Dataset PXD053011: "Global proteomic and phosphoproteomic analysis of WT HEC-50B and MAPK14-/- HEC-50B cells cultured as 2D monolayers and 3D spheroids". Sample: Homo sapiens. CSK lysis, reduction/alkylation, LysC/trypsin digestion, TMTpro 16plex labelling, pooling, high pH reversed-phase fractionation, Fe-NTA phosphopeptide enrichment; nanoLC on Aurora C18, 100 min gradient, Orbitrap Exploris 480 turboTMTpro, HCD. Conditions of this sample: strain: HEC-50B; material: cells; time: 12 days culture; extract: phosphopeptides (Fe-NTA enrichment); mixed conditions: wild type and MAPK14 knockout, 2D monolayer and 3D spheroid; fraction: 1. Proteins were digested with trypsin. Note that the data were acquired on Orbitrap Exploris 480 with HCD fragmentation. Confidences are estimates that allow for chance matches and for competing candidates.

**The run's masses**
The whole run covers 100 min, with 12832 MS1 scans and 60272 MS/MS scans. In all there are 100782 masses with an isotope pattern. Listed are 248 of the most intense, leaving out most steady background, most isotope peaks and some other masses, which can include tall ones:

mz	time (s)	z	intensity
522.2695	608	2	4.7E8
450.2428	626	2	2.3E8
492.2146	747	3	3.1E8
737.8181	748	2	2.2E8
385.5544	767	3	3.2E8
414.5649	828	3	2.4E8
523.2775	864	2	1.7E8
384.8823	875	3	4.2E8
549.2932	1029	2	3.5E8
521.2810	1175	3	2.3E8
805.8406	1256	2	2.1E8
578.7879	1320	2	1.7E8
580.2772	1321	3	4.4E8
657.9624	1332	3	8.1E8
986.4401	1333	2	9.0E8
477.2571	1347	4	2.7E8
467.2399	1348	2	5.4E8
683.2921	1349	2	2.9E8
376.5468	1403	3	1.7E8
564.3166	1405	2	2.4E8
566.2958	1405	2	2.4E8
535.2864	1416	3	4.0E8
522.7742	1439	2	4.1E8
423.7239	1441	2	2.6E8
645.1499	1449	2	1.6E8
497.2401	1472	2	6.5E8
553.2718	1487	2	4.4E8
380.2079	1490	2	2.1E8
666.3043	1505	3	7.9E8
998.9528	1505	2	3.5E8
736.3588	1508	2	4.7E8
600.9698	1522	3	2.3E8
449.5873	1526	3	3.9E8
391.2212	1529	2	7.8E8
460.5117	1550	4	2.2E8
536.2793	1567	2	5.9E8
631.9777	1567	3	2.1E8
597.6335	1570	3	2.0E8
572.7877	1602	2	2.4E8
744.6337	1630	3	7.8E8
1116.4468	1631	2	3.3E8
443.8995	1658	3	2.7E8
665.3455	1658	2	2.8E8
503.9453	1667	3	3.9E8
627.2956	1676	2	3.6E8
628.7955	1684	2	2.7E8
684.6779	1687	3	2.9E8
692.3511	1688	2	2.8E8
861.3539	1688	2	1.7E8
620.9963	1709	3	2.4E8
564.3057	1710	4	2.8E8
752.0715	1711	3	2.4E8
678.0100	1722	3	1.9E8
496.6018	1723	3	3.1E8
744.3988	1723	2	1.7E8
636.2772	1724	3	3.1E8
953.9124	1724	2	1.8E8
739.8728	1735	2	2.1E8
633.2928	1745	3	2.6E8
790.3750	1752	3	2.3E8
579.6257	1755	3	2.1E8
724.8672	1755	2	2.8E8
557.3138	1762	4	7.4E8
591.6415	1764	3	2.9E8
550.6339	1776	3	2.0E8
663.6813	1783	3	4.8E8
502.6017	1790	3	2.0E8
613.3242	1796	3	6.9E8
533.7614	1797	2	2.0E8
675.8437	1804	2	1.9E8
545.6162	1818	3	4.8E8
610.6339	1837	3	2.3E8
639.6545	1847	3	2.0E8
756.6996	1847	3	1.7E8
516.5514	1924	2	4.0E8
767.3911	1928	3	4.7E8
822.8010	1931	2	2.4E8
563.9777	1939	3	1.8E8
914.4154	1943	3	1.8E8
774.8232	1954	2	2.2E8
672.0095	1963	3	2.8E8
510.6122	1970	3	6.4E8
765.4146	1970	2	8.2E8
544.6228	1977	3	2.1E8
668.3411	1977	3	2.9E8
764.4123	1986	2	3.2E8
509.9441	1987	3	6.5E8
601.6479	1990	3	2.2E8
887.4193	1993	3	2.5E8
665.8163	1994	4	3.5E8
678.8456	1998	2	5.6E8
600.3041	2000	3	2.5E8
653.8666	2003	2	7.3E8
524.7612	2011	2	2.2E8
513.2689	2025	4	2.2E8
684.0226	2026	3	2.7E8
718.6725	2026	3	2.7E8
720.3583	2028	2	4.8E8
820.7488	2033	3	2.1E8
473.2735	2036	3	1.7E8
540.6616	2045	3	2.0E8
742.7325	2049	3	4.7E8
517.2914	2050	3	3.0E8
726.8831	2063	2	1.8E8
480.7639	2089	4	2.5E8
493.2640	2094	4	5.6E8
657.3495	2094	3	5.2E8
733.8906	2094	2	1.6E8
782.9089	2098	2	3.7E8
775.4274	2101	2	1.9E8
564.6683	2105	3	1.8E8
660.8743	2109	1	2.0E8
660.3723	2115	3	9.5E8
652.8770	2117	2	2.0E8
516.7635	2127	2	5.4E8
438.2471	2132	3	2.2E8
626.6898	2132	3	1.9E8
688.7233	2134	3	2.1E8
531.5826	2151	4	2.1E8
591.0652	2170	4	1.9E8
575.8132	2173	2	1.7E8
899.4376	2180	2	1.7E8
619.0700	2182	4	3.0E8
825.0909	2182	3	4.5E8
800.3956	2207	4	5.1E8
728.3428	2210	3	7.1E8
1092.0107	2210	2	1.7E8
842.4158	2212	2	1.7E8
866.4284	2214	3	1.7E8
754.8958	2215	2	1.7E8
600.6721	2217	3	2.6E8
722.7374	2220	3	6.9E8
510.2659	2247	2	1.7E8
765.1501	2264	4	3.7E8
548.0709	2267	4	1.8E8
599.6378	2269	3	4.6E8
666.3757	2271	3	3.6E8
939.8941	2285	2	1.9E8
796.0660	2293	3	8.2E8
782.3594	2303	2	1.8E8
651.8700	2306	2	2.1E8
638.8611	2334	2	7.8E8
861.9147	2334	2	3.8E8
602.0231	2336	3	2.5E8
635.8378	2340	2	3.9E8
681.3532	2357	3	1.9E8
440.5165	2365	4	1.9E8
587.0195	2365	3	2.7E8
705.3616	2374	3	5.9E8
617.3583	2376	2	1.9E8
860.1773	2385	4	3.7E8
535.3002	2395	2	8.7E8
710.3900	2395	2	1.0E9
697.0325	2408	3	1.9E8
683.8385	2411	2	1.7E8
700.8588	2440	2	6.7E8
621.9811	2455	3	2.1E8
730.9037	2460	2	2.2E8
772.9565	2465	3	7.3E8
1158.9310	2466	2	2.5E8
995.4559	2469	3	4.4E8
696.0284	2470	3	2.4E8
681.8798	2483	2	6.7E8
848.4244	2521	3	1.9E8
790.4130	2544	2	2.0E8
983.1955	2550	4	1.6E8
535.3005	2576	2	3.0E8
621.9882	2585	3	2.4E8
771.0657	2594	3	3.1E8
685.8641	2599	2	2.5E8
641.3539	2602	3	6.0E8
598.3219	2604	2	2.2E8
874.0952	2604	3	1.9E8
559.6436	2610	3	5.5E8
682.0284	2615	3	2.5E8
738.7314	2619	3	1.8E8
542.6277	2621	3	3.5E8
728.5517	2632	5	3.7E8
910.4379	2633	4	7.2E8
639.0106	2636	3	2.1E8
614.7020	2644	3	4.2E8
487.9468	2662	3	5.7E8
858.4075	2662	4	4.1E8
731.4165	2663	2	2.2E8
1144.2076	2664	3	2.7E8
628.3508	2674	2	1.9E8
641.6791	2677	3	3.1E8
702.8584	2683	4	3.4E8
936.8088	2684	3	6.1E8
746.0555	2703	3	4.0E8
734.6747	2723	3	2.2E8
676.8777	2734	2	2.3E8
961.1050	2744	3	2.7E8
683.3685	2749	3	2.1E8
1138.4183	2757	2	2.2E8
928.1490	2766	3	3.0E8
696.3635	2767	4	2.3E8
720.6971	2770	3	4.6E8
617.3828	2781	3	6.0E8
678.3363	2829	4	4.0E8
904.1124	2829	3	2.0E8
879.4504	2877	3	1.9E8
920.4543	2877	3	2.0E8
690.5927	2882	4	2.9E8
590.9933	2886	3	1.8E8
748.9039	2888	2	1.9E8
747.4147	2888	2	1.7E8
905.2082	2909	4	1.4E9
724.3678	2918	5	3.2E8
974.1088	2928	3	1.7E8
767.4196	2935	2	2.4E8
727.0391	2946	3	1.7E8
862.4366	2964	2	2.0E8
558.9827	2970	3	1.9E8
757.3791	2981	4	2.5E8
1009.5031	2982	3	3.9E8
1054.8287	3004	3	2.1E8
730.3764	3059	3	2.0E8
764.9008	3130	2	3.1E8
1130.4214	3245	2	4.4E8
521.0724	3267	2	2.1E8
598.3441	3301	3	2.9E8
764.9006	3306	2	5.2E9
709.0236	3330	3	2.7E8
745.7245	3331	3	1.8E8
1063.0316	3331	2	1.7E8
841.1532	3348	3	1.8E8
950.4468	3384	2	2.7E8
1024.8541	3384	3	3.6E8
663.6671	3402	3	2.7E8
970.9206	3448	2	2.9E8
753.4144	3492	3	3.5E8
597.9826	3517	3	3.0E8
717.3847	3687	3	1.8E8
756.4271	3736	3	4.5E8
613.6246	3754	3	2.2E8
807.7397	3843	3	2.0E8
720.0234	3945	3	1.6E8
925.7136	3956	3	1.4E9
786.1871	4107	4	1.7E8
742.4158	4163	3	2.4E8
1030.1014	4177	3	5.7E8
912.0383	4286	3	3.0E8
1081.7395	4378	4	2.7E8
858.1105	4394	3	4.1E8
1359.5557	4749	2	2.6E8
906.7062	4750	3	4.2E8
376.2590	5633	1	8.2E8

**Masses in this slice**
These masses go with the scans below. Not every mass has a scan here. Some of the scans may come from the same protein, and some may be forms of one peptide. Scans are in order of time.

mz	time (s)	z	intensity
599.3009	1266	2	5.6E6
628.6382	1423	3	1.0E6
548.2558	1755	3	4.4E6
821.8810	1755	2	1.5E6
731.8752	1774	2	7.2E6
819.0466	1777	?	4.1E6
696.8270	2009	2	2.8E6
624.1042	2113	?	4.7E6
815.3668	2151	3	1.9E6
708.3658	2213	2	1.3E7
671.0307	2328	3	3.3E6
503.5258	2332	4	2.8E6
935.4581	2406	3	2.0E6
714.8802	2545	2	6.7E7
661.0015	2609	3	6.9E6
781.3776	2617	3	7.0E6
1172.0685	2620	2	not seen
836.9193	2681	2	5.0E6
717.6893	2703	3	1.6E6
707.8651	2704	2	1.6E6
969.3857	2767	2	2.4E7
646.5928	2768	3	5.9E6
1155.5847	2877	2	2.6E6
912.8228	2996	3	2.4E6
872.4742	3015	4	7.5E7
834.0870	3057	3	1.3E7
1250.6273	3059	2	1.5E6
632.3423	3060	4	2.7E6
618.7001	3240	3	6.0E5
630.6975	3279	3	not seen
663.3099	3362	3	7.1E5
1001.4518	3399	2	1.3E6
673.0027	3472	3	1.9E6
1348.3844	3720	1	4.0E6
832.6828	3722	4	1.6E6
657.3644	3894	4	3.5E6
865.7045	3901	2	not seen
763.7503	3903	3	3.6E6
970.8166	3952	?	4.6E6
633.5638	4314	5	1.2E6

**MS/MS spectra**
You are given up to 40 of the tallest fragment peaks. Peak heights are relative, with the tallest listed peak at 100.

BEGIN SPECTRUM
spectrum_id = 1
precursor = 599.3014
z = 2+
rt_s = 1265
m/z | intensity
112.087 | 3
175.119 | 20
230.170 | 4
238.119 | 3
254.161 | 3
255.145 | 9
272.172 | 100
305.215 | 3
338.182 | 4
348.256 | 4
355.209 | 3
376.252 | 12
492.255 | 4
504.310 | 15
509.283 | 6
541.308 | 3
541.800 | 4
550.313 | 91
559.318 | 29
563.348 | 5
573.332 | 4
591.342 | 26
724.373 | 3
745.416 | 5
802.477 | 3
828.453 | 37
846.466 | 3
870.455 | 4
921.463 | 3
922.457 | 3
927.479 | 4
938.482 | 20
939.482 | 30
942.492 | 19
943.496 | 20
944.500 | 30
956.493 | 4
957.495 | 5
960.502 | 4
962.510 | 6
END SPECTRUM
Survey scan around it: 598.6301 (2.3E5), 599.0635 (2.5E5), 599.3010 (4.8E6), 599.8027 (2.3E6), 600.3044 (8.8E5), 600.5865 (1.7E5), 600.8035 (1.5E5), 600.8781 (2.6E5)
ID: (tmtpro)-AQSPGT(ph)PR - high
Source protein: KN motif and ankyrin repeat domain-containing protein 1 (KANK1, Q14678)
What each peak is:
272.172 y2
550.313 precursor-H3PO4²⁺
828.453 b6-H3PO4
591.342 b3
175.119 y1
504.310 b2
376.252 b1
255.145 y2-NH3
509.283 y5-H3PO4
745.416 b5
563.348 a3
573.332 b3-H2O
348.256 a1
254.161 y2-H2O
305.215 whole tag
112.087 immonium R-NH3
724.373 y7-H3PO4
355.209 y3-H3PO4

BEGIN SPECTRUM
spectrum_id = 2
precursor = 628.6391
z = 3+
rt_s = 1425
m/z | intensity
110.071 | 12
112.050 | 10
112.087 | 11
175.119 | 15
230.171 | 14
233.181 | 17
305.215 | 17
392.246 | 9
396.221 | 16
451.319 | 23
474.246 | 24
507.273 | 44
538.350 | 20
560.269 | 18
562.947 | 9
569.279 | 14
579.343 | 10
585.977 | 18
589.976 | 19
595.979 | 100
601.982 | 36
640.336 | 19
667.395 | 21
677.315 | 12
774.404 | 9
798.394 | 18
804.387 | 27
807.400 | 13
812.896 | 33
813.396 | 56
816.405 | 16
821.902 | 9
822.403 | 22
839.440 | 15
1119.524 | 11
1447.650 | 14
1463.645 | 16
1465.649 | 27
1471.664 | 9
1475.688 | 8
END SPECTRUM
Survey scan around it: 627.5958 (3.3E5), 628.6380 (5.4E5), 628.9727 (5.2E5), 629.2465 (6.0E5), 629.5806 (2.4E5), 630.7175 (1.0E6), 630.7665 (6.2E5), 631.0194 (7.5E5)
ID: (tmtpro)-SDAGRSS(ph)GDESK(tmtpro) - medium or (tmtpro)-SDAGRS(ph)SGDESK(tmtpro) - very low
Source protein: Neuron navigator 2 (NAV2, Q8IVL1)
What each peak is (best match):
595.979 precursor-H3PO4³⁺
507.273 b2
474.246 b7-H3PO4²⁺
451.319 y1
667.395 y3
538.350 y2
640.336 y10-H3PO4²⁺
560.269 b9-H3PO4²⁺
305.215 whole tag
396.221 b5²⁺
839.440 y5
1119.524 b9-H3PO4
112.087 immonium R-NH3
774.404 b5-NH3
392.246 b1

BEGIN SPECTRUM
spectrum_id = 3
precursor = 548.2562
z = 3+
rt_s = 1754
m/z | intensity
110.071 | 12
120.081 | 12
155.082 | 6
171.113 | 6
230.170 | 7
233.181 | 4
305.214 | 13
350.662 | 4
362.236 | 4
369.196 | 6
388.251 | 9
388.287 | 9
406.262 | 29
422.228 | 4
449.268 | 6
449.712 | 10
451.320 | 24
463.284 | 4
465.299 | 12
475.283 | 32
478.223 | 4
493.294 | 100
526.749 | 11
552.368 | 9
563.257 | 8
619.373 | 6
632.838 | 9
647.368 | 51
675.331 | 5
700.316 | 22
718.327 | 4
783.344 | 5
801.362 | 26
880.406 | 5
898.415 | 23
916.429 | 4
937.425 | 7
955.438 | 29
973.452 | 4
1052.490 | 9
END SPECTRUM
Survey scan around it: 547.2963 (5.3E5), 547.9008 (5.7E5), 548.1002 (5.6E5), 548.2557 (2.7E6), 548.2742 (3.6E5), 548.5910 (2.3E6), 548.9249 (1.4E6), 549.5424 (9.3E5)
ID: (tmtpro)-TSPGPTHRGS(ph)FD - fairly high
Source protein: KN motif and ankyrin repeat domain-containing protein 1 (KANK1, Q14678)
What each peak is:
493.294 b2
647.368 b4
475.283 b2-H2O
406.262 b1
955.438 y9-H3PO4
801.362 y7-H3PO4
898.415 y8-H3PO4
700.316 y6-H3PO4
305.214 whole tag
120.081 immonium F
465.299 a2
110.071 immonium H
526.749 y10-H3PO4²⁺
449.712 y8-H3PO4²⁺
632.838 b10-H3PO4²⁺
1052.490 y10-H3PO4
563.257 y5-H3PO4
619.373 a4
155.082 int(PG)
350.662 y6-H3PO4²⁺
478.223 y9-H3PO4²⁺

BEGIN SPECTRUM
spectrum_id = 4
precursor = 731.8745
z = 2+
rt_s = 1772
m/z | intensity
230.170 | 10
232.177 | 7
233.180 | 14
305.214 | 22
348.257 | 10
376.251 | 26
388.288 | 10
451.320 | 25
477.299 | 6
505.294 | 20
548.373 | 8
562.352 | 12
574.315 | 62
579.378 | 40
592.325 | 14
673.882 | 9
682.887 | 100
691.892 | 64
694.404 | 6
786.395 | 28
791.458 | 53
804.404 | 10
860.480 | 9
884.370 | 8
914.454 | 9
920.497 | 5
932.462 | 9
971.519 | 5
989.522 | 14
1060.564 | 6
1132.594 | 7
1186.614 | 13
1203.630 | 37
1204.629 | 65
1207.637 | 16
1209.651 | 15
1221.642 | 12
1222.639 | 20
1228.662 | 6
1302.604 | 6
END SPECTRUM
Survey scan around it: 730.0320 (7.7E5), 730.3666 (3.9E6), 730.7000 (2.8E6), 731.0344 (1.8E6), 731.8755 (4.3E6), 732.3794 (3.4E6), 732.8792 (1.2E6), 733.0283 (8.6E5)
ID: (tmtpro)-AES(ph)PDQK(tmtpro) - high
Source protein: Monocarboxylate transporter 1 (SLC16A1, P53985)
What each peak is:
682.887 precursor-H3PO4²⁺
574.315 b3-H3PO4
791.458 y4
579.378 y2
786.395 b5-H3PO4
376.251 b1
451.320 y1
305.214 whole tag
505.294 b2
989.522 y6-H3PO4
562.352 y2-NH3
348.257 a1
914.454 b6-H3PO4
860.480 y5-H3PO4
884.370 b5
477.299 a2
694.404 y3

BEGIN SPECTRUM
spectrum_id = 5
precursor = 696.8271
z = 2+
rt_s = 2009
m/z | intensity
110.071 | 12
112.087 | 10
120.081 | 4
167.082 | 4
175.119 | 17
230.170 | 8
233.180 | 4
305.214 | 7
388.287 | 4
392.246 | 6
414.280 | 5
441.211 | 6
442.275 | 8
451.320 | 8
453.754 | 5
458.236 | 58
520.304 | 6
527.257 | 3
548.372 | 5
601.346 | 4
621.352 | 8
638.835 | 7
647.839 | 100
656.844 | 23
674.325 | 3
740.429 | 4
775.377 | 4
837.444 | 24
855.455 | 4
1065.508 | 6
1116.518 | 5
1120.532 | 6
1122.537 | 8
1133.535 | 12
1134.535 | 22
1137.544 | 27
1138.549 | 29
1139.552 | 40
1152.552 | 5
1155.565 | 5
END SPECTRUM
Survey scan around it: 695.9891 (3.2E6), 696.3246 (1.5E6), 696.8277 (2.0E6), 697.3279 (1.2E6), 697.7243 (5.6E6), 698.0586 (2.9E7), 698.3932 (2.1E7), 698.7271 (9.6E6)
ID: (tmtpro)-SQTFS(ph)PGER - high
Source protein: Protein WWC2 (WWC2, Q6AWC2)
What each peak is:
647.839 precursor-H3PO4²⁺
458.236 y4
837.444 b5-H3PO4
175.119 y1
112.087 immonium R-NH3
621.352 b3
305.214 whole tag
392.246 b1
520.304 b2
441.211 y4-NH3
120.081 immonium F
775.377 y7-H3PO4
674.325 y6-H3PO4
527.257 y5-H3PO4

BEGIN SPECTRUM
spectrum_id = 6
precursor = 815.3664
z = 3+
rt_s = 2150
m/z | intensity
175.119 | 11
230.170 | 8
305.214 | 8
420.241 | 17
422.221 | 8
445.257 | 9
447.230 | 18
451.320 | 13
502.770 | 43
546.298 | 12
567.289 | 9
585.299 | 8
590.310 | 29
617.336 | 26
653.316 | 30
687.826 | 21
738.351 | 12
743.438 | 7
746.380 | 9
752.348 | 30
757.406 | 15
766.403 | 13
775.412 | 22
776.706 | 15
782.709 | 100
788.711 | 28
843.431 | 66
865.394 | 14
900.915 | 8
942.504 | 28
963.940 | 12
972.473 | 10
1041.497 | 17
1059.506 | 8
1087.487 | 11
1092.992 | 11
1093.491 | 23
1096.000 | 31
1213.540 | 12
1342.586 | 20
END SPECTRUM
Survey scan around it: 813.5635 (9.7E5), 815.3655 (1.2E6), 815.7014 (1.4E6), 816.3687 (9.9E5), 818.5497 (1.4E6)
ID: (tmtpro)-DRLAEDEGDS(ph)EPEAVGQSR - high
Source protein: Tyrosine-protein kinase BAZ1B (BAZ1B, Q9UIG0)
What each peak is:
782.709 precursor-H3PO4³⁺
843.431 y8
502.770 b6²⁺
653.316 b9²⁺
752.348 b11-H3PO4²⁺
617.336 y6
687.826 b10-H3PO4²⁺
1342.586 y13-H3PO4
447.230 y4
420.241 b1
1041.497 y10-H3PO4
865.394 b13-H3PO4²⁺
546.298 y5
963.940 y18-H3PO4²⁺
1213.540 y12-H3PO4
175.119 y1
972.473 y9
445.257 b5²⁺
567.289 b7²⁺
746.380 y7
900.915 b14-H3PO4²⁺
305.214 whole tag
422.221 y8²⁺
743.438 b4-NH3

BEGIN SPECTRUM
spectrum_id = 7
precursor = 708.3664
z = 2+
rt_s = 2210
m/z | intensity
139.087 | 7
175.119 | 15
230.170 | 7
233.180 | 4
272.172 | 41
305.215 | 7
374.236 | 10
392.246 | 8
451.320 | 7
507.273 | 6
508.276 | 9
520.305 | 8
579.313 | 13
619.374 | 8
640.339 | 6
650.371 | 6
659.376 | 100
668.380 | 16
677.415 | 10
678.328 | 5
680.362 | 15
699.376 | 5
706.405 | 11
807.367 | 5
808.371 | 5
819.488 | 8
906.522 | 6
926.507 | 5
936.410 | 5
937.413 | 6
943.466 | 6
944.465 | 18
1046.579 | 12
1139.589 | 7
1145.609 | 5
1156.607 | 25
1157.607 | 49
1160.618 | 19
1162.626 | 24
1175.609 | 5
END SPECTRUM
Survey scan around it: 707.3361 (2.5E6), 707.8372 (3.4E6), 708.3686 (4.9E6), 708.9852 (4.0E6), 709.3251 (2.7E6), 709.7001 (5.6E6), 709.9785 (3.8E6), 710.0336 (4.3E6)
ID: (tmtpro)-SQVSISAS(ph)PR - high
Source protein: Neuron navigator 2 (NAV2, Q8IVL1)
What each peak is:
659.376 precursor-H3PO4²⁺
272.172 y2
175.119 y1
1046.579 b8-H3PO4
706.405 b4
819.488 b5
619.374 b3
520.305 b2
392.246 b1
305.215 whole tag
906.522 b6
699.376 y7-H3PO4
926.507 y9-H3PO4

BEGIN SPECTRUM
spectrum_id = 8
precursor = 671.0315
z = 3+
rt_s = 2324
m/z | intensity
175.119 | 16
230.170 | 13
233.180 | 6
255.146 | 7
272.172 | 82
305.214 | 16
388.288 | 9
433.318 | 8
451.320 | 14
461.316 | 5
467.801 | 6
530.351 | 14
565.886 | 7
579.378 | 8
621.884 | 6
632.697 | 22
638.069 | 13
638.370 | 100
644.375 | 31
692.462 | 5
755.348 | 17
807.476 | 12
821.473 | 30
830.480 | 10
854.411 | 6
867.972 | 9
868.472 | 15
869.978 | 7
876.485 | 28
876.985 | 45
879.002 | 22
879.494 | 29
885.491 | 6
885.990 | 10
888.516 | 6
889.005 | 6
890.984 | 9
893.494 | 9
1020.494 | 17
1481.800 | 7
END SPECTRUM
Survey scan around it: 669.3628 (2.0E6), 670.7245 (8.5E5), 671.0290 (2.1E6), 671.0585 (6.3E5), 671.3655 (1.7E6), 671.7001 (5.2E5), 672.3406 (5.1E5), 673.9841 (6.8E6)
ID: (tmtpro)-RK(tmtpro)PS(ph)VPC(cam)PEPR - fairly high
Source protein: KN motif and ankyrin repeat domain-containing protein 1 (KANK1, Q14678)
What each peak is:
638.370 precursor-H3PO4³⁺
272.172 y2
821.473 b9-H3PO4²⁺
1020.494 y9-H3PO4
755.348 y6
175.119 y1
305.214 whole tag
530.351 b4-H3PO4²⁺
433.318 a1
255.146 y2-NH3
854.411 y7
461.316 b1

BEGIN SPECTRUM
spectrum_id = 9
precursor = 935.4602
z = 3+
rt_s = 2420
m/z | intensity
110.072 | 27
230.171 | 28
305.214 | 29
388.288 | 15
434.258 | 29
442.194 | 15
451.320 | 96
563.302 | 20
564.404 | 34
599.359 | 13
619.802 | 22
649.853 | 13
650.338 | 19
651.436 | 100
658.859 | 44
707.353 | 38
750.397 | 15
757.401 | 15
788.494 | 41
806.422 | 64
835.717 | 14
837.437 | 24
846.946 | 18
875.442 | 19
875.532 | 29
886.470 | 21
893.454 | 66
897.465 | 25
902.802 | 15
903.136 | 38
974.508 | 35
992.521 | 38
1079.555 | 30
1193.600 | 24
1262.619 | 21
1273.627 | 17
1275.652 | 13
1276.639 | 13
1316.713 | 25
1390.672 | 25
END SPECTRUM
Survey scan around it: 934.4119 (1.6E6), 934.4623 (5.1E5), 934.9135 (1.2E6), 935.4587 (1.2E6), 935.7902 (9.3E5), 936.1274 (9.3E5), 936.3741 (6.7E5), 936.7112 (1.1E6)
ID: (tmtpro)-EESGVSVSNS(ph)QPTNESHSIK(tmtpro) - high
Source protein: Equilibrative nucleoside transporter 1 (SLC29A1, Q99808)
What each peak is:
651.436 y3
451.320 y1
893.454 b6
806.422 b5
658.859 y9²⁺
788.494 y4
903.136 precursor-H3PO4³⁺+i
707.353 b4
992.521 b7
974.508 b7-H2O
564.404 y2
1079.555 b8
305.214 whole tag
875.532 y5
434.258 b1
110.072 immonium H
1390.672 b11-H3PO4
1316.713 y9
1193.600 b9
1262.619 b10-H3PO4
563.302 b2
875.442 b6-H2O
650.338 b3
757.401 y11-H3PO4²⁺
442.194 int(PTNE)
902.802 precursor-H3PO4³⁺
649.853 y9-H2O²⁺

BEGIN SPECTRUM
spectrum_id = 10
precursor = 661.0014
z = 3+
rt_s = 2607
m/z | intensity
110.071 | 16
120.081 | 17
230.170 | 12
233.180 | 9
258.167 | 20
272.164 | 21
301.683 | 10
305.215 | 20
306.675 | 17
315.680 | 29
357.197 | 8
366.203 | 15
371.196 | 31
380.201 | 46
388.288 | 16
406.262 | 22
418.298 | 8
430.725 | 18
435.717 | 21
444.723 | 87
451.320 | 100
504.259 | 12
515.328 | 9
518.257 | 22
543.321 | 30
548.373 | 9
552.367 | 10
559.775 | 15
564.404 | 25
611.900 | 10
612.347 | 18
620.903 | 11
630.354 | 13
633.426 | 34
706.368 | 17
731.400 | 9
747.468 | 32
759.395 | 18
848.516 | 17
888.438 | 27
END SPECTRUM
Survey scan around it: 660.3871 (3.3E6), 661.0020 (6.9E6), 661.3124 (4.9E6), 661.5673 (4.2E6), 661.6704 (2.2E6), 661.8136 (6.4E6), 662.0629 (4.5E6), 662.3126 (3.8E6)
ID: (tmtpro)-THSEEFTNS(ph)LK(tmtpro) - high
Source protein: SH2 domain-containing protein 4A (SH2D4A, Q9H788)
What each peak is:
451.320 y1
444.723 b5²⁺
380.201 b4²⁺
633.426 y3-H3PO4
747.468 y4-H3PO4
371.196 b4-H2O²⁺
543.321 b2
315.680 b3²⁺
888.438 b5
564.404 y2
406.262 b1
518.257 b6²⁺
272.164 b2²⁺
435.717 b5-H2O²⁺
305.215 whole tag
612.347 b3-H2O
759.395 b4
120.081 immonium F
306.675 b3-H2O²⁺
848.516 y5-H3PO4
110.071 immonium H
366.203 y3²⁺
559.775 b7-H2O²⁺
630.354 b3
515.328 a2
731.400 y3
357.197 y3-H2O²⁺

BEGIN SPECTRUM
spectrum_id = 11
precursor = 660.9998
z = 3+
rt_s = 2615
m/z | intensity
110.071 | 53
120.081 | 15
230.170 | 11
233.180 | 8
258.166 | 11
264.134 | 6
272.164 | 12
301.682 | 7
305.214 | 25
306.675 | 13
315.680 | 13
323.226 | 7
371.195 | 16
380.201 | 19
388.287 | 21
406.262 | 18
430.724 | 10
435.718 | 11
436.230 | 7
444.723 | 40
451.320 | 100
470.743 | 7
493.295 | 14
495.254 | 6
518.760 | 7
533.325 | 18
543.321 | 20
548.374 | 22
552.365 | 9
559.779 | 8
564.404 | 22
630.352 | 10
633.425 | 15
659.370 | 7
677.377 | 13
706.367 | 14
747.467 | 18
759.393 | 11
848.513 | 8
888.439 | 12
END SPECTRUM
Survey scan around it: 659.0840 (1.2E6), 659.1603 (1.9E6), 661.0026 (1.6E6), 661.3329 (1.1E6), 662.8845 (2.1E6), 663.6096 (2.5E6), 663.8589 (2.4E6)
Same precursor as scan 10 and at about the same time. The peaks in common include that scan's b3, b3²⁺, b4, b4²⁺, b5, b5²⁺, y1 and y2.
ID: (tmtpro)-THSEEFTNS(ph)LK(tmtpro) - fairly high
Source protein: SH2 domain-containing protein 4A (SH2D4A, Q9H788)
What each peak is:
451.320 y1
110.071 immonium H
444.723 b5²⁺
305.214 whole tag
564.404 y2
543.321 b2
380.201 b4²⁺
747.467 y4-H3PO4
406.262 b1
371.195 b4-H2O²⁺
120.081 immonium F
633.425 y3-H3PO4
315.680 b3²⁺
306.675 b3-H2O²⁺
888.439 b5
272.164 b2²⁺
435.718 b5-H2O²⁺
759.393 b4
630.352 b3
848.513 y5-H3PO4
559.779 b7-H2O²⁺

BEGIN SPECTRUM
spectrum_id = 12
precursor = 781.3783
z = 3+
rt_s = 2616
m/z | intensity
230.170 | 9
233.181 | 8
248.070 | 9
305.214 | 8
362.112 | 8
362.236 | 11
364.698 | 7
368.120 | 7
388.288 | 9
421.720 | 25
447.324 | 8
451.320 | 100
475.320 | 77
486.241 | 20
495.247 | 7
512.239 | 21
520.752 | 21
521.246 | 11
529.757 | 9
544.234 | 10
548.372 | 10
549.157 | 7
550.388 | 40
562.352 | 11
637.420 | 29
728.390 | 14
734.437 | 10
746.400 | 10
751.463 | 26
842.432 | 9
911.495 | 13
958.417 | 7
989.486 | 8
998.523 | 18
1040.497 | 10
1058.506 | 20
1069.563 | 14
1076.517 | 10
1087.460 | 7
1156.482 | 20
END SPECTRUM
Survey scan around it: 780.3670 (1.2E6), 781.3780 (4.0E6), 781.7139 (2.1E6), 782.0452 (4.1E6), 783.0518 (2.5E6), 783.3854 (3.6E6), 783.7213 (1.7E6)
ID: (tmtpro)-GISS(ph)DNESVASC(cam)NSVK(tmtpro) - fairly high
Source protein: Neuron navigator 2 (NAV2, Q8IVL1)
What each peak is:
451.320 y1
475.320 b2
550.388 y2
637.420 y3
751.463 y4
1156.482 b8-H2O
998.523 y6
1069.563 y7
911.495 y5
362.236 b1
562.352 b3
734.437 y4-NH3
1076.517 b8-H3PO4
746.400 b5-H3PO4
248.070 int(SC(cam))
305.214 whole tag
989.486 b7-H3PO4
447.324 a2
362.112 int(SC(cam)N)
1087.460 b7
368.120 int(ISS(ph))
958.417 b6

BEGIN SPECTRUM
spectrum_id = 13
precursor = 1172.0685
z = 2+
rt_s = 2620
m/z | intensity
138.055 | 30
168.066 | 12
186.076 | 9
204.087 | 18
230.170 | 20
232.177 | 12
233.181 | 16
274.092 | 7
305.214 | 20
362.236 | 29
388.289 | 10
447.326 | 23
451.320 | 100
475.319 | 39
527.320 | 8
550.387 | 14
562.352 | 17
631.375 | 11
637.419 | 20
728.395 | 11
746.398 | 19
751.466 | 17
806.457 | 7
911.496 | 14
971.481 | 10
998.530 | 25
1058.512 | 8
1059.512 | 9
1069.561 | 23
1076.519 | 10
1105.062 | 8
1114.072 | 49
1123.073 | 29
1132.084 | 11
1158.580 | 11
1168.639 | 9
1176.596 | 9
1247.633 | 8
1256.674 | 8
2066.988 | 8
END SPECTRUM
ID: (tmtpro)-GISS(ph)DNESVASC(cam)NSVK(tmtpro) at M+1 - fairly high or (tmtpro)-GISSDNES(ph)VASC(cam)NSVK(tmtpro) at M+1 - very low
Source protein: Neuron navigator 2 (NAV2, Q8IVL1)
What each peak is (best match):
451.320 y1
475.319 b2
362.236 b1
998.530 y6
447.326 a2
1069.561 y7
637.419 y3
305.214 whole tag
746.398 b5-H3PO4
562.352 b3
751.466 y4
911.496 y5
550.387 y2
631.375 b4-H3PO4
1076.519 b8-H3PO4
1168.639 y8

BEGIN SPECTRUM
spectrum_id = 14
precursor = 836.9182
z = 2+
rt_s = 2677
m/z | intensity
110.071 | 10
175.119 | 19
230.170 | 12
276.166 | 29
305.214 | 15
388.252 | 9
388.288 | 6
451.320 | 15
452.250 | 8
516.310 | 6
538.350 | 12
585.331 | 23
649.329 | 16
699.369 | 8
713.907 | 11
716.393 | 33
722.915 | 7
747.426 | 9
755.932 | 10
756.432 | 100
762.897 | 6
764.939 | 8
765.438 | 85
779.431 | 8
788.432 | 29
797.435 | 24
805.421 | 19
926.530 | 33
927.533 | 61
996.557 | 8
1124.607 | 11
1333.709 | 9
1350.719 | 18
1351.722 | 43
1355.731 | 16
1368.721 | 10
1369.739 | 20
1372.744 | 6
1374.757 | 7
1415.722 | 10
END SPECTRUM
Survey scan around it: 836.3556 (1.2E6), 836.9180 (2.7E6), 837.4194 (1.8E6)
ID: (tmtpro)-M(ox)QS(ph)PIPLTETR - high
Source protein: Cytoplasmic tRNA 2-thiolation protein 2 (CTU2, Q2VPK5)
What each peak is:
926.530 y8
716.393 y6
276.166 y2
175.119 y1
649.329 b3-H3PO4
305.214 whole tag
452.250 b1
699.369 y6-NH3
516.310 b2-CH4SO

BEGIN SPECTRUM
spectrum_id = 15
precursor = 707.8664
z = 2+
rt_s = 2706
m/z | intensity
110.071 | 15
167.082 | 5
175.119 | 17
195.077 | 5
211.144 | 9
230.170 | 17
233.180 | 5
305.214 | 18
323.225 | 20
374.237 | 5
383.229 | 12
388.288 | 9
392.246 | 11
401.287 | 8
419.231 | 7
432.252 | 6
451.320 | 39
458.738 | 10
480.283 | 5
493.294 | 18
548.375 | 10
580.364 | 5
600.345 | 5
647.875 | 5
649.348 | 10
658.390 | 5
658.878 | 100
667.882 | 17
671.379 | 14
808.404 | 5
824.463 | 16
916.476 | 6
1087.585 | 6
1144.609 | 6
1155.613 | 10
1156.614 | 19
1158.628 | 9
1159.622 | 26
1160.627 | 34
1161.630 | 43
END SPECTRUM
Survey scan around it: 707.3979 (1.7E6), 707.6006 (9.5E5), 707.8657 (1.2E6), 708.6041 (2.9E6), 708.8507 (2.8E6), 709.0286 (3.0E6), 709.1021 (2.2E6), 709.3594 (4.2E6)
ID: (tmtpro)-STPS(ph)QELLR - medium
Source protein: Malignant fibrous histiocytoma-amplified sequence 1 (MFHAS1, Q9Y4C4), if the peptide is right
What each peak is:
658.878 precursor-H3PO4²⁺
305.214 whole tag
493.294 b2
175.119 y1
824.463 y7-H3PO4
392.246 b1
401.287 y3
916.476 b6-H3PO4
658.390 y5

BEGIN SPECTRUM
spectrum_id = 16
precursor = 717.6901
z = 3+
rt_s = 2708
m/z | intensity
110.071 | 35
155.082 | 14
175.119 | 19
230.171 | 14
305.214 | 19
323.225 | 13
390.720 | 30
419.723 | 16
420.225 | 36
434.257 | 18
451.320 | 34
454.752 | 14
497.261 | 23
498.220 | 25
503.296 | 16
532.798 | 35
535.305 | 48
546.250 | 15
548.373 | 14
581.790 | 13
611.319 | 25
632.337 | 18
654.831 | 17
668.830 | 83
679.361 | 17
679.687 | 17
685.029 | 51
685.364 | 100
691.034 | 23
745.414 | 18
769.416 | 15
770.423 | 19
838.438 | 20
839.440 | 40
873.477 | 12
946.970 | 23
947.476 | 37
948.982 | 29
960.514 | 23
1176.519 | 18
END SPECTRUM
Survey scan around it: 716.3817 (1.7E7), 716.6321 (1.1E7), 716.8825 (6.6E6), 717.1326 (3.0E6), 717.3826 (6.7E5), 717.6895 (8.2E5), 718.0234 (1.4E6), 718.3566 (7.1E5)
ID: (tmtpro)-RSYS(ph)AGNASQLEQLSR - fairly high or (tmtpro)-RS(ph)YSAGNASQLEQLSR - very low
Source protein: KN motif and ankyrin repeat domain-containing protein 1 (KANK1, Q14678)
What each peak is (best match):
685.364 precursor-H3PO4³⁺+i
685.029 precursor-H3PO4³⁺
390.720 b4-H3PO4²⁺
960.514 y8
175.119 y1
305.214 whole tag
632.337 y5
745.414 y6
654.831 b10-H3PO4²⁺
503.296 y4
454.752 b6-H3PO4²⁺
873.477 y7

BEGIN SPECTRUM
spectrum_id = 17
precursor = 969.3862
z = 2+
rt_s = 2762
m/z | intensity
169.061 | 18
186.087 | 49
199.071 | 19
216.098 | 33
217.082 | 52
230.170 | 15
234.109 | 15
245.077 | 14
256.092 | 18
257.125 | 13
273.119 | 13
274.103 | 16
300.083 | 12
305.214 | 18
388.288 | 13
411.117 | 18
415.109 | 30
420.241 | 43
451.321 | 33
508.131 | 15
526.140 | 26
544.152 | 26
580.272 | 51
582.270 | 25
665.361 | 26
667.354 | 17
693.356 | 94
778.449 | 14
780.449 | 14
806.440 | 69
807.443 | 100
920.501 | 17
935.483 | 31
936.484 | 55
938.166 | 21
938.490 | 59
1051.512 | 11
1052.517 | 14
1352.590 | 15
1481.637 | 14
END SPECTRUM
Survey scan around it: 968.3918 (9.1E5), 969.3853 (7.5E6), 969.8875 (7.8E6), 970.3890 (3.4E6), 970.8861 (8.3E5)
ID: (tmtpro)-DC(cam)LIEDS(ph)DDEAGQS - fairly high
Source protein: Cytoplasmic tRNA 2-thiolation protein 2 (CTU2, Q2VPK5)
What each peak is:
693.356 b3
806.440 b4
217.082 y2-NH3
580.272 b2
420.241 b1
216.098 y2-H2O
935.483 b5
665.361 a3
305.214 whole tag
274.103 y3-NH3
234.109 y2
778.449 a4
273.119 y3-H2O
257.125 int(AGQ)

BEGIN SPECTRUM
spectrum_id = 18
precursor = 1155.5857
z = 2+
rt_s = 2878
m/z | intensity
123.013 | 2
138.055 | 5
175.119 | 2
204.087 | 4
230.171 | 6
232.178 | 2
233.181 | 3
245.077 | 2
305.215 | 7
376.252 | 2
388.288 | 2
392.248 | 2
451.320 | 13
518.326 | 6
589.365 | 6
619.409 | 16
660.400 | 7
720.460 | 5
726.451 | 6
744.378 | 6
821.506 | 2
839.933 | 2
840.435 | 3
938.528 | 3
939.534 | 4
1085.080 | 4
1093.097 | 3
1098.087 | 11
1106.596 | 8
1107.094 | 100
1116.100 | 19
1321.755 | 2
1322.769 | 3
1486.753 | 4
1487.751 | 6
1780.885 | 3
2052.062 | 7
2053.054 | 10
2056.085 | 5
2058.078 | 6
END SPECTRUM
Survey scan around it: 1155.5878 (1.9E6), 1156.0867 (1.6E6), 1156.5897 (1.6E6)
ID: (tmtpro)-SAS(ph)TEELRNPDFQK(tmtpro) - low or (tmtpro)-SAST(ph)EELRNPDFQK(tmtpro) - very low
Source protein: KN motif and ankyrin repeat domain-containing protein 1 (KANK1, Q14678)
What each peak is (best match):
451.320 y1
1106.596 precursor-H3PO4²⁺
305.215 whole tag
726.451 y3
1487.751 b11-H3PO4+i
1486.753 b11-H3PO4
939.534 y5+i
938.528 y5
1322.769 y8+i
1321.755 y8
392.248 b1

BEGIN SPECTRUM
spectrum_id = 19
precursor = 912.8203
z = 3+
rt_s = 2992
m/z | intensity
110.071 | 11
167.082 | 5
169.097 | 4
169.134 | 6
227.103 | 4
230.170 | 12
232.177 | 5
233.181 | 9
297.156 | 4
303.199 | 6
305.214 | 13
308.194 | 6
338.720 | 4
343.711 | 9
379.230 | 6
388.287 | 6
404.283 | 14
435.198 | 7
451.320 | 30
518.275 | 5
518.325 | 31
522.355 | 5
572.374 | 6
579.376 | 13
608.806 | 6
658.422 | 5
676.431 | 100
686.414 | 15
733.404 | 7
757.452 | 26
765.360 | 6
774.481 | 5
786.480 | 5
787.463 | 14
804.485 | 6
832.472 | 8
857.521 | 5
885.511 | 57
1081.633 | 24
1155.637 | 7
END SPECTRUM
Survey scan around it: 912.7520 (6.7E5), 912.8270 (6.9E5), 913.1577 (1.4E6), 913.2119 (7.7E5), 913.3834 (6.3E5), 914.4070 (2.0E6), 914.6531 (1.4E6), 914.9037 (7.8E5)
ID: (tmtpro)-VNPAAQPVSS(ph)PAQTSLQPGAK(tmtpro) - low or (tmtpro)-VNPAAQPVSSPAQTS(ph)LQPGAK(tmtpro) - very low or (tmtpro)-VNPAAQPVSSPAQT(ph)SLQPGAK(tmtpro) - very low or (tmtpro)-VNPAAQPVS(ph)SPAQTSLQPGAK(tmtpro) - very low
Source protein: Neuron navigator 2 (NAV2, Q8IVL1)
What each peak is (best match):
676.431 y4
885.511 b6
518.325 b2
451.320 y1
757.452 b5
1081.633 b8
686.414 b4
787.463 y5-NH3
404.283 b1
579.376 y3
305.214 whole tag
804.485 y5
658.422 y4-H2O
857.521 a6
522.355 y2
297.156 int(AQP)
338.720 y4²⁺
169.097 int(PA)

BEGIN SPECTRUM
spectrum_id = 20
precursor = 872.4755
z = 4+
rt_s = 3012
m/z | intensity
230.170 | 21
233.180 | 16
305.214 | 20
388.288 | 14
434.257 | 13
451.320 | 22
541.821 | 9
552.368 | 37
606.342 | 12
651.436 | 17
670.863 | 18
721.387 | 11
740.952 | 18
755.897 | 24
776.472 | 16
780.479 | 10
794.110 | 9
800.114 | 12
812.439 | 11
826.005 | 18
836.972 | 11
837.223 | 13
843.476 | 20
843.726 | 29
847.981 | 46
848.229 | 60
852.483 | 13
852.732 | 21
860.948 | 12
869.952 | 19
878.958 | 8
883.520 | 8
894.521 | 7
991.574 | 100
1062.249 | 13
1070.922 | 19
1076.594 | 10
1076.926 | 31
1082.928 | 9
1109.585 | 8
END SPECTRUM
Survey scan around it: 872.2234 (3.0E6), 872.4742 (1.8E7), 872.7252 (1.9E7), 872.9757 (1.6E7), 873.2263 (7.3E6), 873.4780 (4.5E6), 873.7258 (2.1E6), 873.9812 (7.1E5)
ID: (tmtpro)-ESK(tmtpro)EEETS(ph)IDVAGK(tmtpro)PNEVTK(tmtpro) - fairly high
Source protein: Monocarboxylate transporter 1 (SLC16A1, P53985)
What each peak is:
991.574 y6
848.229 precursor-H3PO4⁴⁺+i
847.981 precursor-H3PO4⁴⁺
552.368 y2
755.897 b8-H3PO4²⁺
451.320 y1
305.214 whole tag
869.952 b10-H3PO4²⁺
670.863 b6²⁺
826.005 y10²⁺
740.952 y8²⁺
651.436 y3
776.472 y9²⁺
434.257 b1
606.342 b5²⁺
812.439 b9-H3PO4²⁺
721.387 b7²⁺
780.479 y4
541.821 b4²⁺
883.520 y11²⁺
894.521 y5

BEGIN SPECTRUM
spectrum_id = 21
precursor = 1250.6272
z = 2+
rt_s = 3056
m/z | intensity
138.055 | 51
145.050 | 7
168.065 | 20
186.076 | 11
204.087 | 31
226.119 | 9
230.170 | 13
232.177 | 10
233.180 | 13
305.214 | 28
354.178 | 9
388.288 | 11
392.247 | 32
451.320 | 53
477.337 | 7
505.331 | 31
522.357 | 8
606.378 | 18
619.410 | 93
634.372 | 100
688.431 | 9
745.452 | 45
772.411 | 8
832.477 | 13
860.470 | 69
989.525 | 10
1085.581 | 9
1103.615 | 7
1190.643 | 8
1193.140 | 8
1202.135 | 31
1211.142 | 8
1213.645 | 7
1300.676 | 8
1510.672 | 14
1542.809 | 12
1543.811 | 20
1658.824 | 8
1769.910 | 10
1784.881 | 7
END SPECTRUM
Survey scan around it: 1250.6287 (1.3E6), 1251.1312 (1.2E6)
ID: (tmtpro)-SLEPEPQQSLEDGS(ph)PAK(tmtpro) - high
Source protein: Protein HID1 (HID1, Q8IV36)
What each peak is:
634.372 b3
619.410 y3
860.470 b5
451.320 y1
745.452 y5-H3PO4
392.247 b1
505.331 b2
305.214 whole tag
1543.811 b11+i
606.378 a3
832.477 a5
1542.809 b11
989.525 y7-H3PO4
226.119 int(PQ)
688.431 y4-H3PO4
1085.581 b7
354.178 int(PQQ)
1300.676 b9
522.357 y2
477.337 a2
1213.645 b8

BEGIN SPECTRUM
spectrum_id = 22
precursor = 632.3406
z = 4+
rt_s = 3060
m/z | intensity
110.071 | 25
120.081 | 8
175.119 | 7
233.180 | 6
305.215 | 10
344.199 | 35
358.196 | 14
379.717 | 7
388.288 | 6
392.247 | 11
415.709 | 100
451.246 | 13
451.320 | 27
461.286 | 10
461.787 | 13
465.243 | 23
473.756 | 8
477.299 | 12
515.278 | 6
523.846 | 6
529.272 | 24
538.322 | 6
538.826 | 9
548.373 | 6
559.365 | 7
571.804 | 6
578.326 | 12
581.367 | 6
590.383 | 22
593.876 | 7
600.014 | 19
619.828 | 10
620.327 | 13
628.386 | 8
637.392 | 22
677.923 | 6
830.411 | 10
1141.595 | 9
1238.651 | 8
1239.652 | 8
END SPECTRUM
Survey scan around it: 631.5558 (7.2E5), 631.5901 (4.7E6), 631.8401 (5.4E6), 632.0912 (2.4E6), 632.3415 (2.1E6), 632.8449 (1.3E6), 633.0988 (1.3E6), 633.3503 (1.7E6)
ID: (tmtpro)-SWHDM(ox)Q(deam)TTTAYK(tmtpro)K(tmtpro) - medium or (tmtpro)-SWHDM(ox)QTTTAYK(tmtpro)K(tmtpro) at M+1 - very low
Source protein: Tumor protein D53 (TPD52L1, Q16890)
What each peak is (best match):
415.709 b4²⁺
451.320 y1
110.071 immonium H
358.196 b3²⁺
578.326 b2
392.247 b1
830.411 b4
305.215 whole tag
559.365 y4²⁺
523.846 y3²⁺

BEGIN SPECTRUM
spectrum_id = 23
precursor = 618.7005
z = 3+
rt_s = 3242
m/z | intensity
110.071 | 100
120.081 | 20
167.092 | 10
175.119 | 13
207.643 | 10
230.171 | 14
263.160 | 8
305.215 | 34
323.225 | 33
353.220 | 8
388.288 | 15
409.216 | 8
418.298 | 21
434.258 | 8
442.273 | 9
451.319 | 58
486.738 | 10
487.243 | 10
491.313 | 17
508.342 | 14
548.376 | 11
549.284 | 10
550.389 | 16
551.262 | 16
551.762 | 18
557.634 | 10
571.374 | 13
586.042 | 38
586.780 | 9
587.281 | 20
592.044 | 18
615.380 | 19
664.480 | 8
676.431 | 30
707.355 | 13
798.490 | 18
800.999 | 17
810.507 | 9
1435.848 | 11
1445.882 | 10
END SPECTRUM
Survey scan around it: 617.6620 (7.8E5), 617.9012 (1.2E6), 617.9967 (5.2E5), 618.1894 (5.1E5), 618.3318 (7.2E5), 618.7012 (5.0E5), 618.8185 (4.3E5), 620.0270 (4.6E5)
ID: (tmtpro)-LQS(ph)PLRVPQK(tmtpro) - high
Source protein: SH2 domain-containing protein 4A (SH2D4A, Q9H788)
What each peak is:
451.319 y1
586.042 precursor-H3PO4³⁺
305.215 whole tag
676.431 y3
418.298 b1
615.380 b3-H3PO4
491.313 b6-H3PO4²⁺
571.374 y7²⁺

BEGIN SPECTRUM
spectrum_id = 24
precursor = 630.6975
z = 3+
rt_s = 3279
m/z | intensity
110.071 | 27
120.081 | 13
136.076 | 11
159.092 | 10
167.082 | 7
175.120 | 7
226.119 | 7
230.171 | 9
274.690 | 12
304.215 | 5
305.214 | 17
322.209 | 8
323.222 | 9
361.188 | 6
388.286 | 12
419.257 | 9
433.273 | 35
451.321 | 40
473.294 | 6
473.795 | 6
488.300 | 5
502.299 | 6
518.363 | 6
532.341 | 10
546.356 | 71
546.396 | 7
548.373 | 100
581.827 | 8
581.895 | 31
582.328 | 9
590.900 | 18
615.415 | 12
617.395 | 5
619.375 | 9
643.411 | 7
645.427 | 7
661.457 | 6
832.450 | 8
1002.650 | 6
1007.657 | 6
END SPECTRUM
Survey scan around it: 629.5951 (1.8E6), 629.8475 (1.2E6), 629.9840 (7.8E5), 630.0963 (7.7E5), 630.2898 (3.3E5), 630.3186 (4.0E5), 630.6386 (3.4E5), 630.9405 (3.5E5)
ID: (tmtpro)-QLPPPS(ph)PQLPK(tmtpro) - high
Source protein: KN motif and ankyrin repeat domain-containing protein 1 (KANK1, Q14678)
What each peak is:
548.373 y2
546.356 b2
451.321 y1
433.273 b1
305.214 whole tag
615.415 a3
274.690 y2²⁺
226.119 int(PQ)
643.411 b3
518.363 a2
661.457 y3

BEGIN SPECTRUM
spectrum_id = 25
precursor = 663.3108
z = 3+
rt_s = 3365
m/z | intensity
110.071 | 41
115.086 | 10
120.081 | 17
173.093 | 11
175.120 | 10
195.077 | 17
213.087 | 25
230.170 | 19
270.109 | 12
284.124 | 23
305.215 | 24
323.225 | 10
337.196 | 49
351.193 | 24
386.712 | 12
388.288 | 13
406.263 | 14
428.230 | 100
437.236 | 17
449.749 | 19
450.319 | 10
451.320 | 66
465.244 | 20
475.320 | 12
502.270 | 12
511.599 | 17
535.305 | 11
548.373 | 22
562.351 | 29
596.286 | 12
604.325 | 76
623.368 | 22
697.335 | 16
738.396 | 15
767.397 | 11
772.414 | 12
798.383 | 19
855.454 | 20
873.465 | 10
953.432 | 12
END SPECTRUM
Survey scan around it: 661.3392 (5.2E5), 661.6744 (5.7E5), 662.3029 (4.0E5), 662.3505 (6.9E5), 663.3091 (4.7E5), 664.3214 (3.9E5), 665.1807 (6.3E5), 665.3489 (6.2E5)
ID: (tmtpro)-C(cam)MTTVS(ph)WDGDK(tmtpro) - fairly high
Source protein: Retinol-binding protein 1 (RBP1, P09455)
What each peak is:
451.320 y1
305.215 whole tag
623.368 y3
465.244 b1
798.383 b4
697.335 b3
738.396 y4
596.286 b2

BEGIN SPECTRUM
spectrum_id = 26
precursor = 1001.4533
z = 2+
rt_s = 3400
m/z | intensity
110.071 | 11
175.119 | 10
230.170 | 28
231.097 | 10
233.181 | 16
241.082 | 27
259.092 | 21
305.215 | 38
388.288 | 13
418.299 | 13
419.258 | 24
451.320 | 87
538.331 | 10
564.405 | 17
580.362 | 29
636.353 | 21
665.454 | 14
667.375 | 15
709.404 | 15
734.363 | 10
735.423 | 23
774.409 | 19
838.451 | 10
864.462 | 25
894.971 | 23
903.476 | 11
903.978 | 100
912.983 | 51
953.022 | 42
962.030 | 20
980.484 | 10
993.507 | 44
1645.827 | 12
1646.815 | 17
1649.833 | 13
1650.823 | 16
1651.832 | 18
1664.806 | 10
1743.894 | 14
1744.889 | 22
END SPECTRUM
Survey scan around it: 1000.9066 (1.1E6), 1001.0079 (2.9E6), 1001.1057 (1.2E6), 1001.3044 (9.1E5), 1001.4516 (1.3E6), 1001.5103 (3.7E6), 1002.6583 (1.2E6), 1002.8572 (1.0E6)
ID: (tmtpro)-LS(ph)NGSFS(ph)APSLTNSR - very low or (tmtpro)-LS(ph)NGS(ph)FSAPSLTNSR - very low or (tmtpro)-LSNGS(ph)FS(ph)APSLTNSR - very low
Source protein: Serine/threonine-protein kinase D3 (PRKD3, O94806), if the peptide is right
What each peak is (best match):
305.215 whole tag
774.409 y7
418.299 b1
175.119 y1

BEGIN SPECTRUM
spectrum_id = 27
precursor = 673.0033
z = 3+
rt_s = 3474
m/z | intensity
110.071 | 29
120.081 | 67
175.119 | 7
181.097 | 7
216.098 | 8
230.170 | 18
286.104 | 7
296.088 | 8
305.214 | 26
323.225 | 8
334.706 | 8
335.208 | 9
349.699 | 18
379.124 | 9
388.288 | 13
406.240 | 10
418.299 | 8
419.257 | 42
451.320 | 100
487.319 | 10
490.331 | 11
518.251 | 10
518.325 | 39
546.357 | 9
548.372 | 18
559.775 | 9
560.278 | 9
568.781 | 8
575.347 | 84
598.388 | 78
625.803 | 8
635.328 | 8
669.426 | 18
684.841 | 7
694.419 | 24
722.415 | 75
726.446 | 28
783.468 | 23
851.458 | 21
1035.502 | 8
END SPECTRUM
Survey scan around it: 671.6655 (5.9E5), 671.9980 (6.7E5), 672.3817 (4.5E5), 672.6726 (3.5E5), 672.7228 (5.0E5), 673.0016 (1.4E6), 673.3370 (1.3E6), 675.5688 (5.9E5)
ID: (tmtpro)-NVGFES(ph)DTGGAFK(tmtpro) - fairly high or (tmtpro)-NVGFESDT(ph)GGAFK(tmtpro) - very low
Source protein: Nuclear pore complex protein Nup50 (NUP50, Q9UKX7)
What each peak is (best match):
451.320 y1
575.347 b3
598.388 y2
722.415 b4
120.081 immonium F
419.257 b1
518.325 b2
726.446 y4
305.214 whole tag
694.419 a4
783.468 y5
851.458 b5
669.426 y3
490.331 a2
216.098 int(TGG)
1035.502 b7-H3PO4

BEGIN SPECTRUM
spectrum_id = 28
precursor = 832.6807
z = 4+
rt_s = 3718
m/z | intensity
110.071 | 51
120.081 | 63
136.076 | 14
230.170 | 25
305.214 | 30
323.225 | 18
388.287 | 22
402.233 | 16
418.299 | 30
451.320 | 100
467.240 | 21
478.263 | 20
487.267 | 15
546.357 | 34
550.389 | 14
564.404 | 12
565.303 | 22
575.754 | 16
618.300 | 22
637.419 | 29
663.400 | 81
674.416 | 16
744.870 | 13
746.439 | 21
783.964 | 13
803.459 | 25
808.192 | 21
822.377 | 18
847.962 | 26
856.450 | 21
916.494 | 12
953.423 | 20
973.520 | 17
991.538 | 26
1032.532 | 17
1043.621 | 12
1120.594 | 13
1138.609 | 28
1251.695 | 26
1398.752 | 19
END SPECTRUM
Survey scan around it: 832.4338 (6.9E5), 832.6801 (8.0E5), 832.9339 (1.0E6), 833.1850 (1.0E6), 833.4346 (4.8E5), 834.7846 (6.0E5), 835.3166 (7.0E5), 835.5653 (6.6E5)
ID: (tmtpro)-LQQESTFLFHGNK(tmtpro)TEDT(ph)PDK(tmtpro) - high
Source protein: Nuclear pore complex protein Nup50 (NUP50, Q9UKX7)
What each peak is:
451.320 y1
663.400 y3
120.081 immonium F
110.071 immonium H
546.357 b2
305.214 whole tag
418.299 b1
1138.609 b7
847.962 y10-H3PO4²⁺
991.538 b6
1251.695 b8
803.459 b4
808.192 precursor-H3PO4⁴⁺
746.439 y4-H3PO4
1398.752 b9
973.520 b6-H2O
674.416 b3
1120.594 b7-H2O
916.494 y11-H3PO4²⁺

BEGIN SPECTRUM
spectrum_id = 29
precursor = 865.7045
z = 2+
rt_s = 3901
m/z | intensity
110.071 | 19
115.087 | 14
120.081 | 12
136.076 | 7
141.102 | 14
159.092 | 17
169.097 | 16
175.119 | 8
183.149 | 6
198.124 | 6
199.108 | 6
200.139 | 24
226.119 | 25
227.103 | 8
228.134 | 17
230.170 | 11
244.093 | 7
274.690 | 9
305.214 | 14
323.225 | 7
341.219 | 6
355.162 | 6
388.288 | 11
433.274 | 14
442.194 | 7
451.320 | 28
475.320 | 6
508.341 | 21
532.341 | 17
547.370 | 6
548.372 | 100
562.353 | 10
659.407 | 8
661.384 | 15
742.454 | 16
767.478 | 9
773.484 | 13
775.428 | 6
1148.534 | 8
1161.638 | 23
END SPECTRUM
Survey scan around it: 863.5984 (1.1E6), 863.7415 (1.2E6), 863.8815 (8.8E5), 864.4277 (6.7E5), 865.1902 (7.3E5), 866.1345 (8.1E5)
ID: no confident match

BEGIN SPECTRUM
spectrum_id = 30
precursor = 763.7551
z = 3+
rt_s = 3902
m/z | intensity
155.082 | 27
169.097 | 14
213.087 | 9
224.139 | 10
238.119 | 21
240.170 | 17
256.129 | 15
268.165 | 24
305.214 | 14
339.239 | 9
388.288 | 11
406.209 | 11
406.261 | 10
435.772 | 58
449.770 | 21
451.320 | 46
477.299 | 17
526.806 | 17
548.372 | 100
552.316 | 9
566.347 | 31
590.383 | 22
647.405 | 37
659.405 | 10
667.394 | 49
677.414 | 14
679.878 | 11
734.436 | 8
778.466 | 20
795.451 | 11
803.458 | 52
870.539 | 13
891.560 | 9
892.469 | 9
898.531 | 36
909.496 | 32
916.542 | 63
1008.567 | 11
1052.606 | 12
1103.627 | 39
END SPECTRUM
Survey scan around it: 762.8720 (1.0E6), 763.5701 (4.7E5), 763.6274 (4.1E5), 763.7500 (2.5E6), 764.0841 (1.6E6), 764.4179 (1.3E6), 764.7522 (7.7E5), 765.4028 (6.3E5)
ID: (tmtpro)-TALGSS(ph)LPGLVNQTDK(tmtpro) - fairly high
Source protein: Neuron navigator 2 (NAV2, Q8IVL1)
What each peak is:
916.542 b7-H3PO4
803.458 b6-H3PO4
667.394 y3
451.320 y1
647.405 b4
909.496 y5
566.347 y2
155.082 int(PG)
268.165 int(LPG)
590.383 b3
477.299 b2
305.214 whole tag
1008.567 y6
795.451 y4
406.261 b1
892.469 y5-NH3
734.436 b5

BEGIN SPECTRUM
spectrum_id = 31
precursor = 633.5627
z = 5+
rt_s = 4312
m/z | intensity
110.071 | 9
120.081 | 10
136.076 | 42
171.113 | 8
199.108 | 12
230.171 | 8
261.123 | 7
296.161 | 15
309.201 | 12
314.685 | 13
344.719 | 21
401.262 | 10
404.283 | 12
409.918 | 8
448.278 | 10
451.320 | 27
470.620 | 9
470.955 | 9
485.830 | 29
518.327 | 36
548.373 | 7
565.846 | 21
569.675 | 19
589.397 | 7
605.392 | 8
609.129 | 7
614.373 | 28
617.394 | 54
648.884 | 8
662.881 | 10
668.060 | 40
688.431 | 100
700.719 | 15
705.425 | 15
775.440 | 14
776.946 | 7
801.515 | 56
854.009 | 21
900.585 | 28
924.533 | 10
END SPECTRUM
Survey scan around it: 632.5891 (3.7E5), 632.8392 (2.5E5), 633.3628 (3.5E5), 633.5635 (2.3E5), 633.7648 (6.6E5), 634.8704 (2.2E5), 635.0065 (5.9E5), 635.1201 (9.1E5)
ID: (tmtpro)-VNVALVYPPTPTVIS(ph)PC(cam)SK(tmtpro)K(tmtpro) at M+1 - high
Source protein: Malignant fibrous histiocytoma-amplified sequence 1 (MFHAS1, Q9Y4C4)
What each peak is:
688.431 b4
801.515 b5
617.394 b3
136.076 immonium Y
518.327 b2
485.830 y3²⁺
900.585 b6
614.373 y5²⁺
451.320 y1
854.009 y10-H3PO4²⁺
565.846 y4²⁺
700.719 y13³⁺
705.425 y7-H3PO4²⁺
296.161 int(PPT)
199.108 int(PT)
404.283 b1
648.884 y6-H3PO4²⁺
171.113 int(VA)
409.918 y5³⁺
589.397 a3
261.123 int(YP)

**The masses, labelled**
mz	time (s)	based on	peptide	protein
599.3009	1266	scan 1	(tmtpro)-AQSPGT(ph)PR	KANK1
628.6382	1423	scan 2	(tmtpro)-SDAGRSS(ph)GDESK(tmtpro) (site uncertain)	NAV2
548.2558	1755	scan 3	(tmtpro)-TSPGPTHRGS(ph)FD	KANK1
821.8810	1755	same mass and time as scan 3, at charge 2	(tmtpro)-TSPGPTHRGS(ph)FD	KANK1
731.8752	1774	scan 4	(tmtpro)-AES(ph)PDQK(tmtpro)	SLC16A1
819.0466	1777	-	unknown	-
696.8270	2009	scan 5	(tmtpro)-SQTFS(ph)PGER	WWC2
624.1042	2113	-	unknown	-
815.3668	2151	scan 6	(tmtpro)-DRLAEDEGDS(ph)EPEAVGQSR	BAZ1B
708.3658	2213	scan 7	(tmtpro)-SQVSISAS(ph)PR	NAV2
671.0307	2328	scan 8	(tmtpro)-RK(tmtpro)PS(ph)VPC(cam)PEPR	KANK1
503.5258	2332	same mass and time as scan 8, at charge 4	(tmtpro)-RK(tmtpro)PS(ph)VPC(cam)PEPR	KANK1
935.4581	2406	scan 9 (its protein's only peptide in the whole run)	(tmtpro)-EESGVSVSNS(ph)QPTNESHSIK(tmtpro)	SLC29A1 (rests on one peptide)
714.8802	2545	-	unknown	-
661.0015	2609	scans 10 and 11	(tmtpro)-THSEEFTNS(ph)LK(tmtpro)	SH2D4A
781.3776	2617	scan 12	(tmtpro)-GISS(ph)DNESVASC(cam)NSVK(tmtpro)	NAV2
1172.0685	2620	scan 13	(tmtpro)-GISS(ph)DNESVASC(cam)NSVK(tmtpro) at M+1 (site uncertain)	NAV2
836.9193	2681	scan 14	(tmtpro)-M(ox)QS(ph)PIPLTETR	CTU2
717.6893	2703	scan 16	(tmtpro)-RSYS(ph)AGNASQLEQLSR (site uncertain)	KANK1
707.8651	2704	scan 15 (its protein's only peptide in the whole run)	(tmtpro)-STPS(ph)QELLR (uncertain)	MFHAS1, if the peptide is right (rests on one peptide)
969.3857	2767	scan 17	(tmtpro)-DC(cam)LIEDS(ph)DDEAGQS	CTU2
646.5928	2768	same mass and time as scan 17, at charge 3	(tmtpro)-DC(cam)LIEDS(ph)DDEAGQS	CTU2
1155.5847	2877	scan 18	(tmtpro)-SAS(ph)TEELRNPDFQK(tmtpro) (site uncertain)	KANK1
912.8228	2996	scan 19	(tmtpro)-VNPAAQPVSS(ph)PAQTSLQPGAK(tmtpro) (site uncertain)	NAV2
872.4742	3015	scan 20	(tmtpro)-ESK(tmtpro)EEETS(ph)IDVAGK(tmtpro)PNEVTK(tmtpro)	SLC16A1
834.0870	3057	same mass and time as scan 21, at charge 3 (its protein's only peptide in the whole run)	(tmtpro)-SLEPEPQQSLEDGS(ph)PAK(tmtpro)	HID1 (rests on one peptide)
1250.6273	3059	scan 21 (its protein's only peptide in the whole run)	(tmtpro)-SLEPEPQQSLEDGS(ph)PAK(tmtpro)	HID1 (rests on one peptide)
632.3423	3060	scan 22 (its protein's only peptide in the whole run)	(tmtpro)-SWHDM(ox)Q(deam)TTTAYK(tmtpro)K(tmtpro) (uncertain)	TPD52L1 (rests on one peptide)
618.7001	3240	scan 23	(tmtpro)-LQS(ph)PLRVPQK(tmtpro)	SH2D4A
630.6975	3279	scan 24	(tmtpro)-QLPPPS(ph)PQLPK(tmtpro)	KANK1
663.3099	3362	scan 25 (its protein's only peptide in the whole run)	(tmtpro)-C(cam)MTTVS(ph)WDGDK(tmtpro)	RBP1 (rests on one peptide)
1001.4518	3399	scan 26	(tmtpro)-LS(ph)NGSFS(ph)APSLTNSR (only a guess)	PRKD3, if the peptide is right
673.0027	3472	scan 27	(tmtpro)-NVGFES(ph)DTGGAFK(tmtpro) (site uncertain)	NUP50
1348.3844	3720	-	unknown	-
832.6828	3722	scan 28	(tmtpro)-LQQESTFLFHGNK(tmtpro)TEDT(ph)PDK(tmtpro)	NUP50
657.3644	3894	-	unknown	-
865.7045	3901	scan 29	unknown	-
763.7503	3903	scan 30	(tmtpro)-TALGSS(ph)LPGLVNQTDK(tmtpro)	NAV2
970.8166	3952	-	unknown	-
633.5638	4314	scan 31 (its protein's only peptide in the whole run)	(tmtpro)-VNVALVYPPTPTVIS(ph)PC(cam)SK(tmtpro)K(tmtpro) at M+1	MFHAS1 (rests on one peptide)

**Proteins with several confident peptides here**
- Scans 1, 3, 8, 16, 18 and 24: 6 peptides of KN motif and ankyrin repeat domain-containing protein 1 (KANK1, Q14678). These scans cover residues 67-77, 139-149, 322-337, 879-892, 1329-1336 and 1341-1352 of its 1352 residues.
- Scans 2, 7, 12, 13, 19 and 30: 5 peptides of Neuron navigator 2 (NAV2, Q8IVL1). These scans cover residues 1115-1126, 1259-1274, 1277-1313 and 1970-1979 of its 2488 residues.
- Scans 4 and 20: 2 peptides of Monocarboxylate transporter 1 (SLC16A1, P53985). These scans cover residues 460-479 and 481-487 of its 500 residues.
- Scans 10, 11 and 23: 2 peptides of SH2 domain-containing protein 4A (SH2D4A, Q9H788). These scans cover residues 116-126 and 273-282 of its 454 residues.
- Scans 14 and 17: 2 peptides of Cytoplasmic tRNA 2-thiolation protein 2 (CTU2, Q2VPK5). These scans cover residues 417-427 and 502-515 of its 515 residues.
- Scans 27 and 28: 2 peptides of Nuclear pore complex protein Nup50 (NUP50, Q9UKX7). These scans cover residues 47-59 and 230-249 of its 468 residues.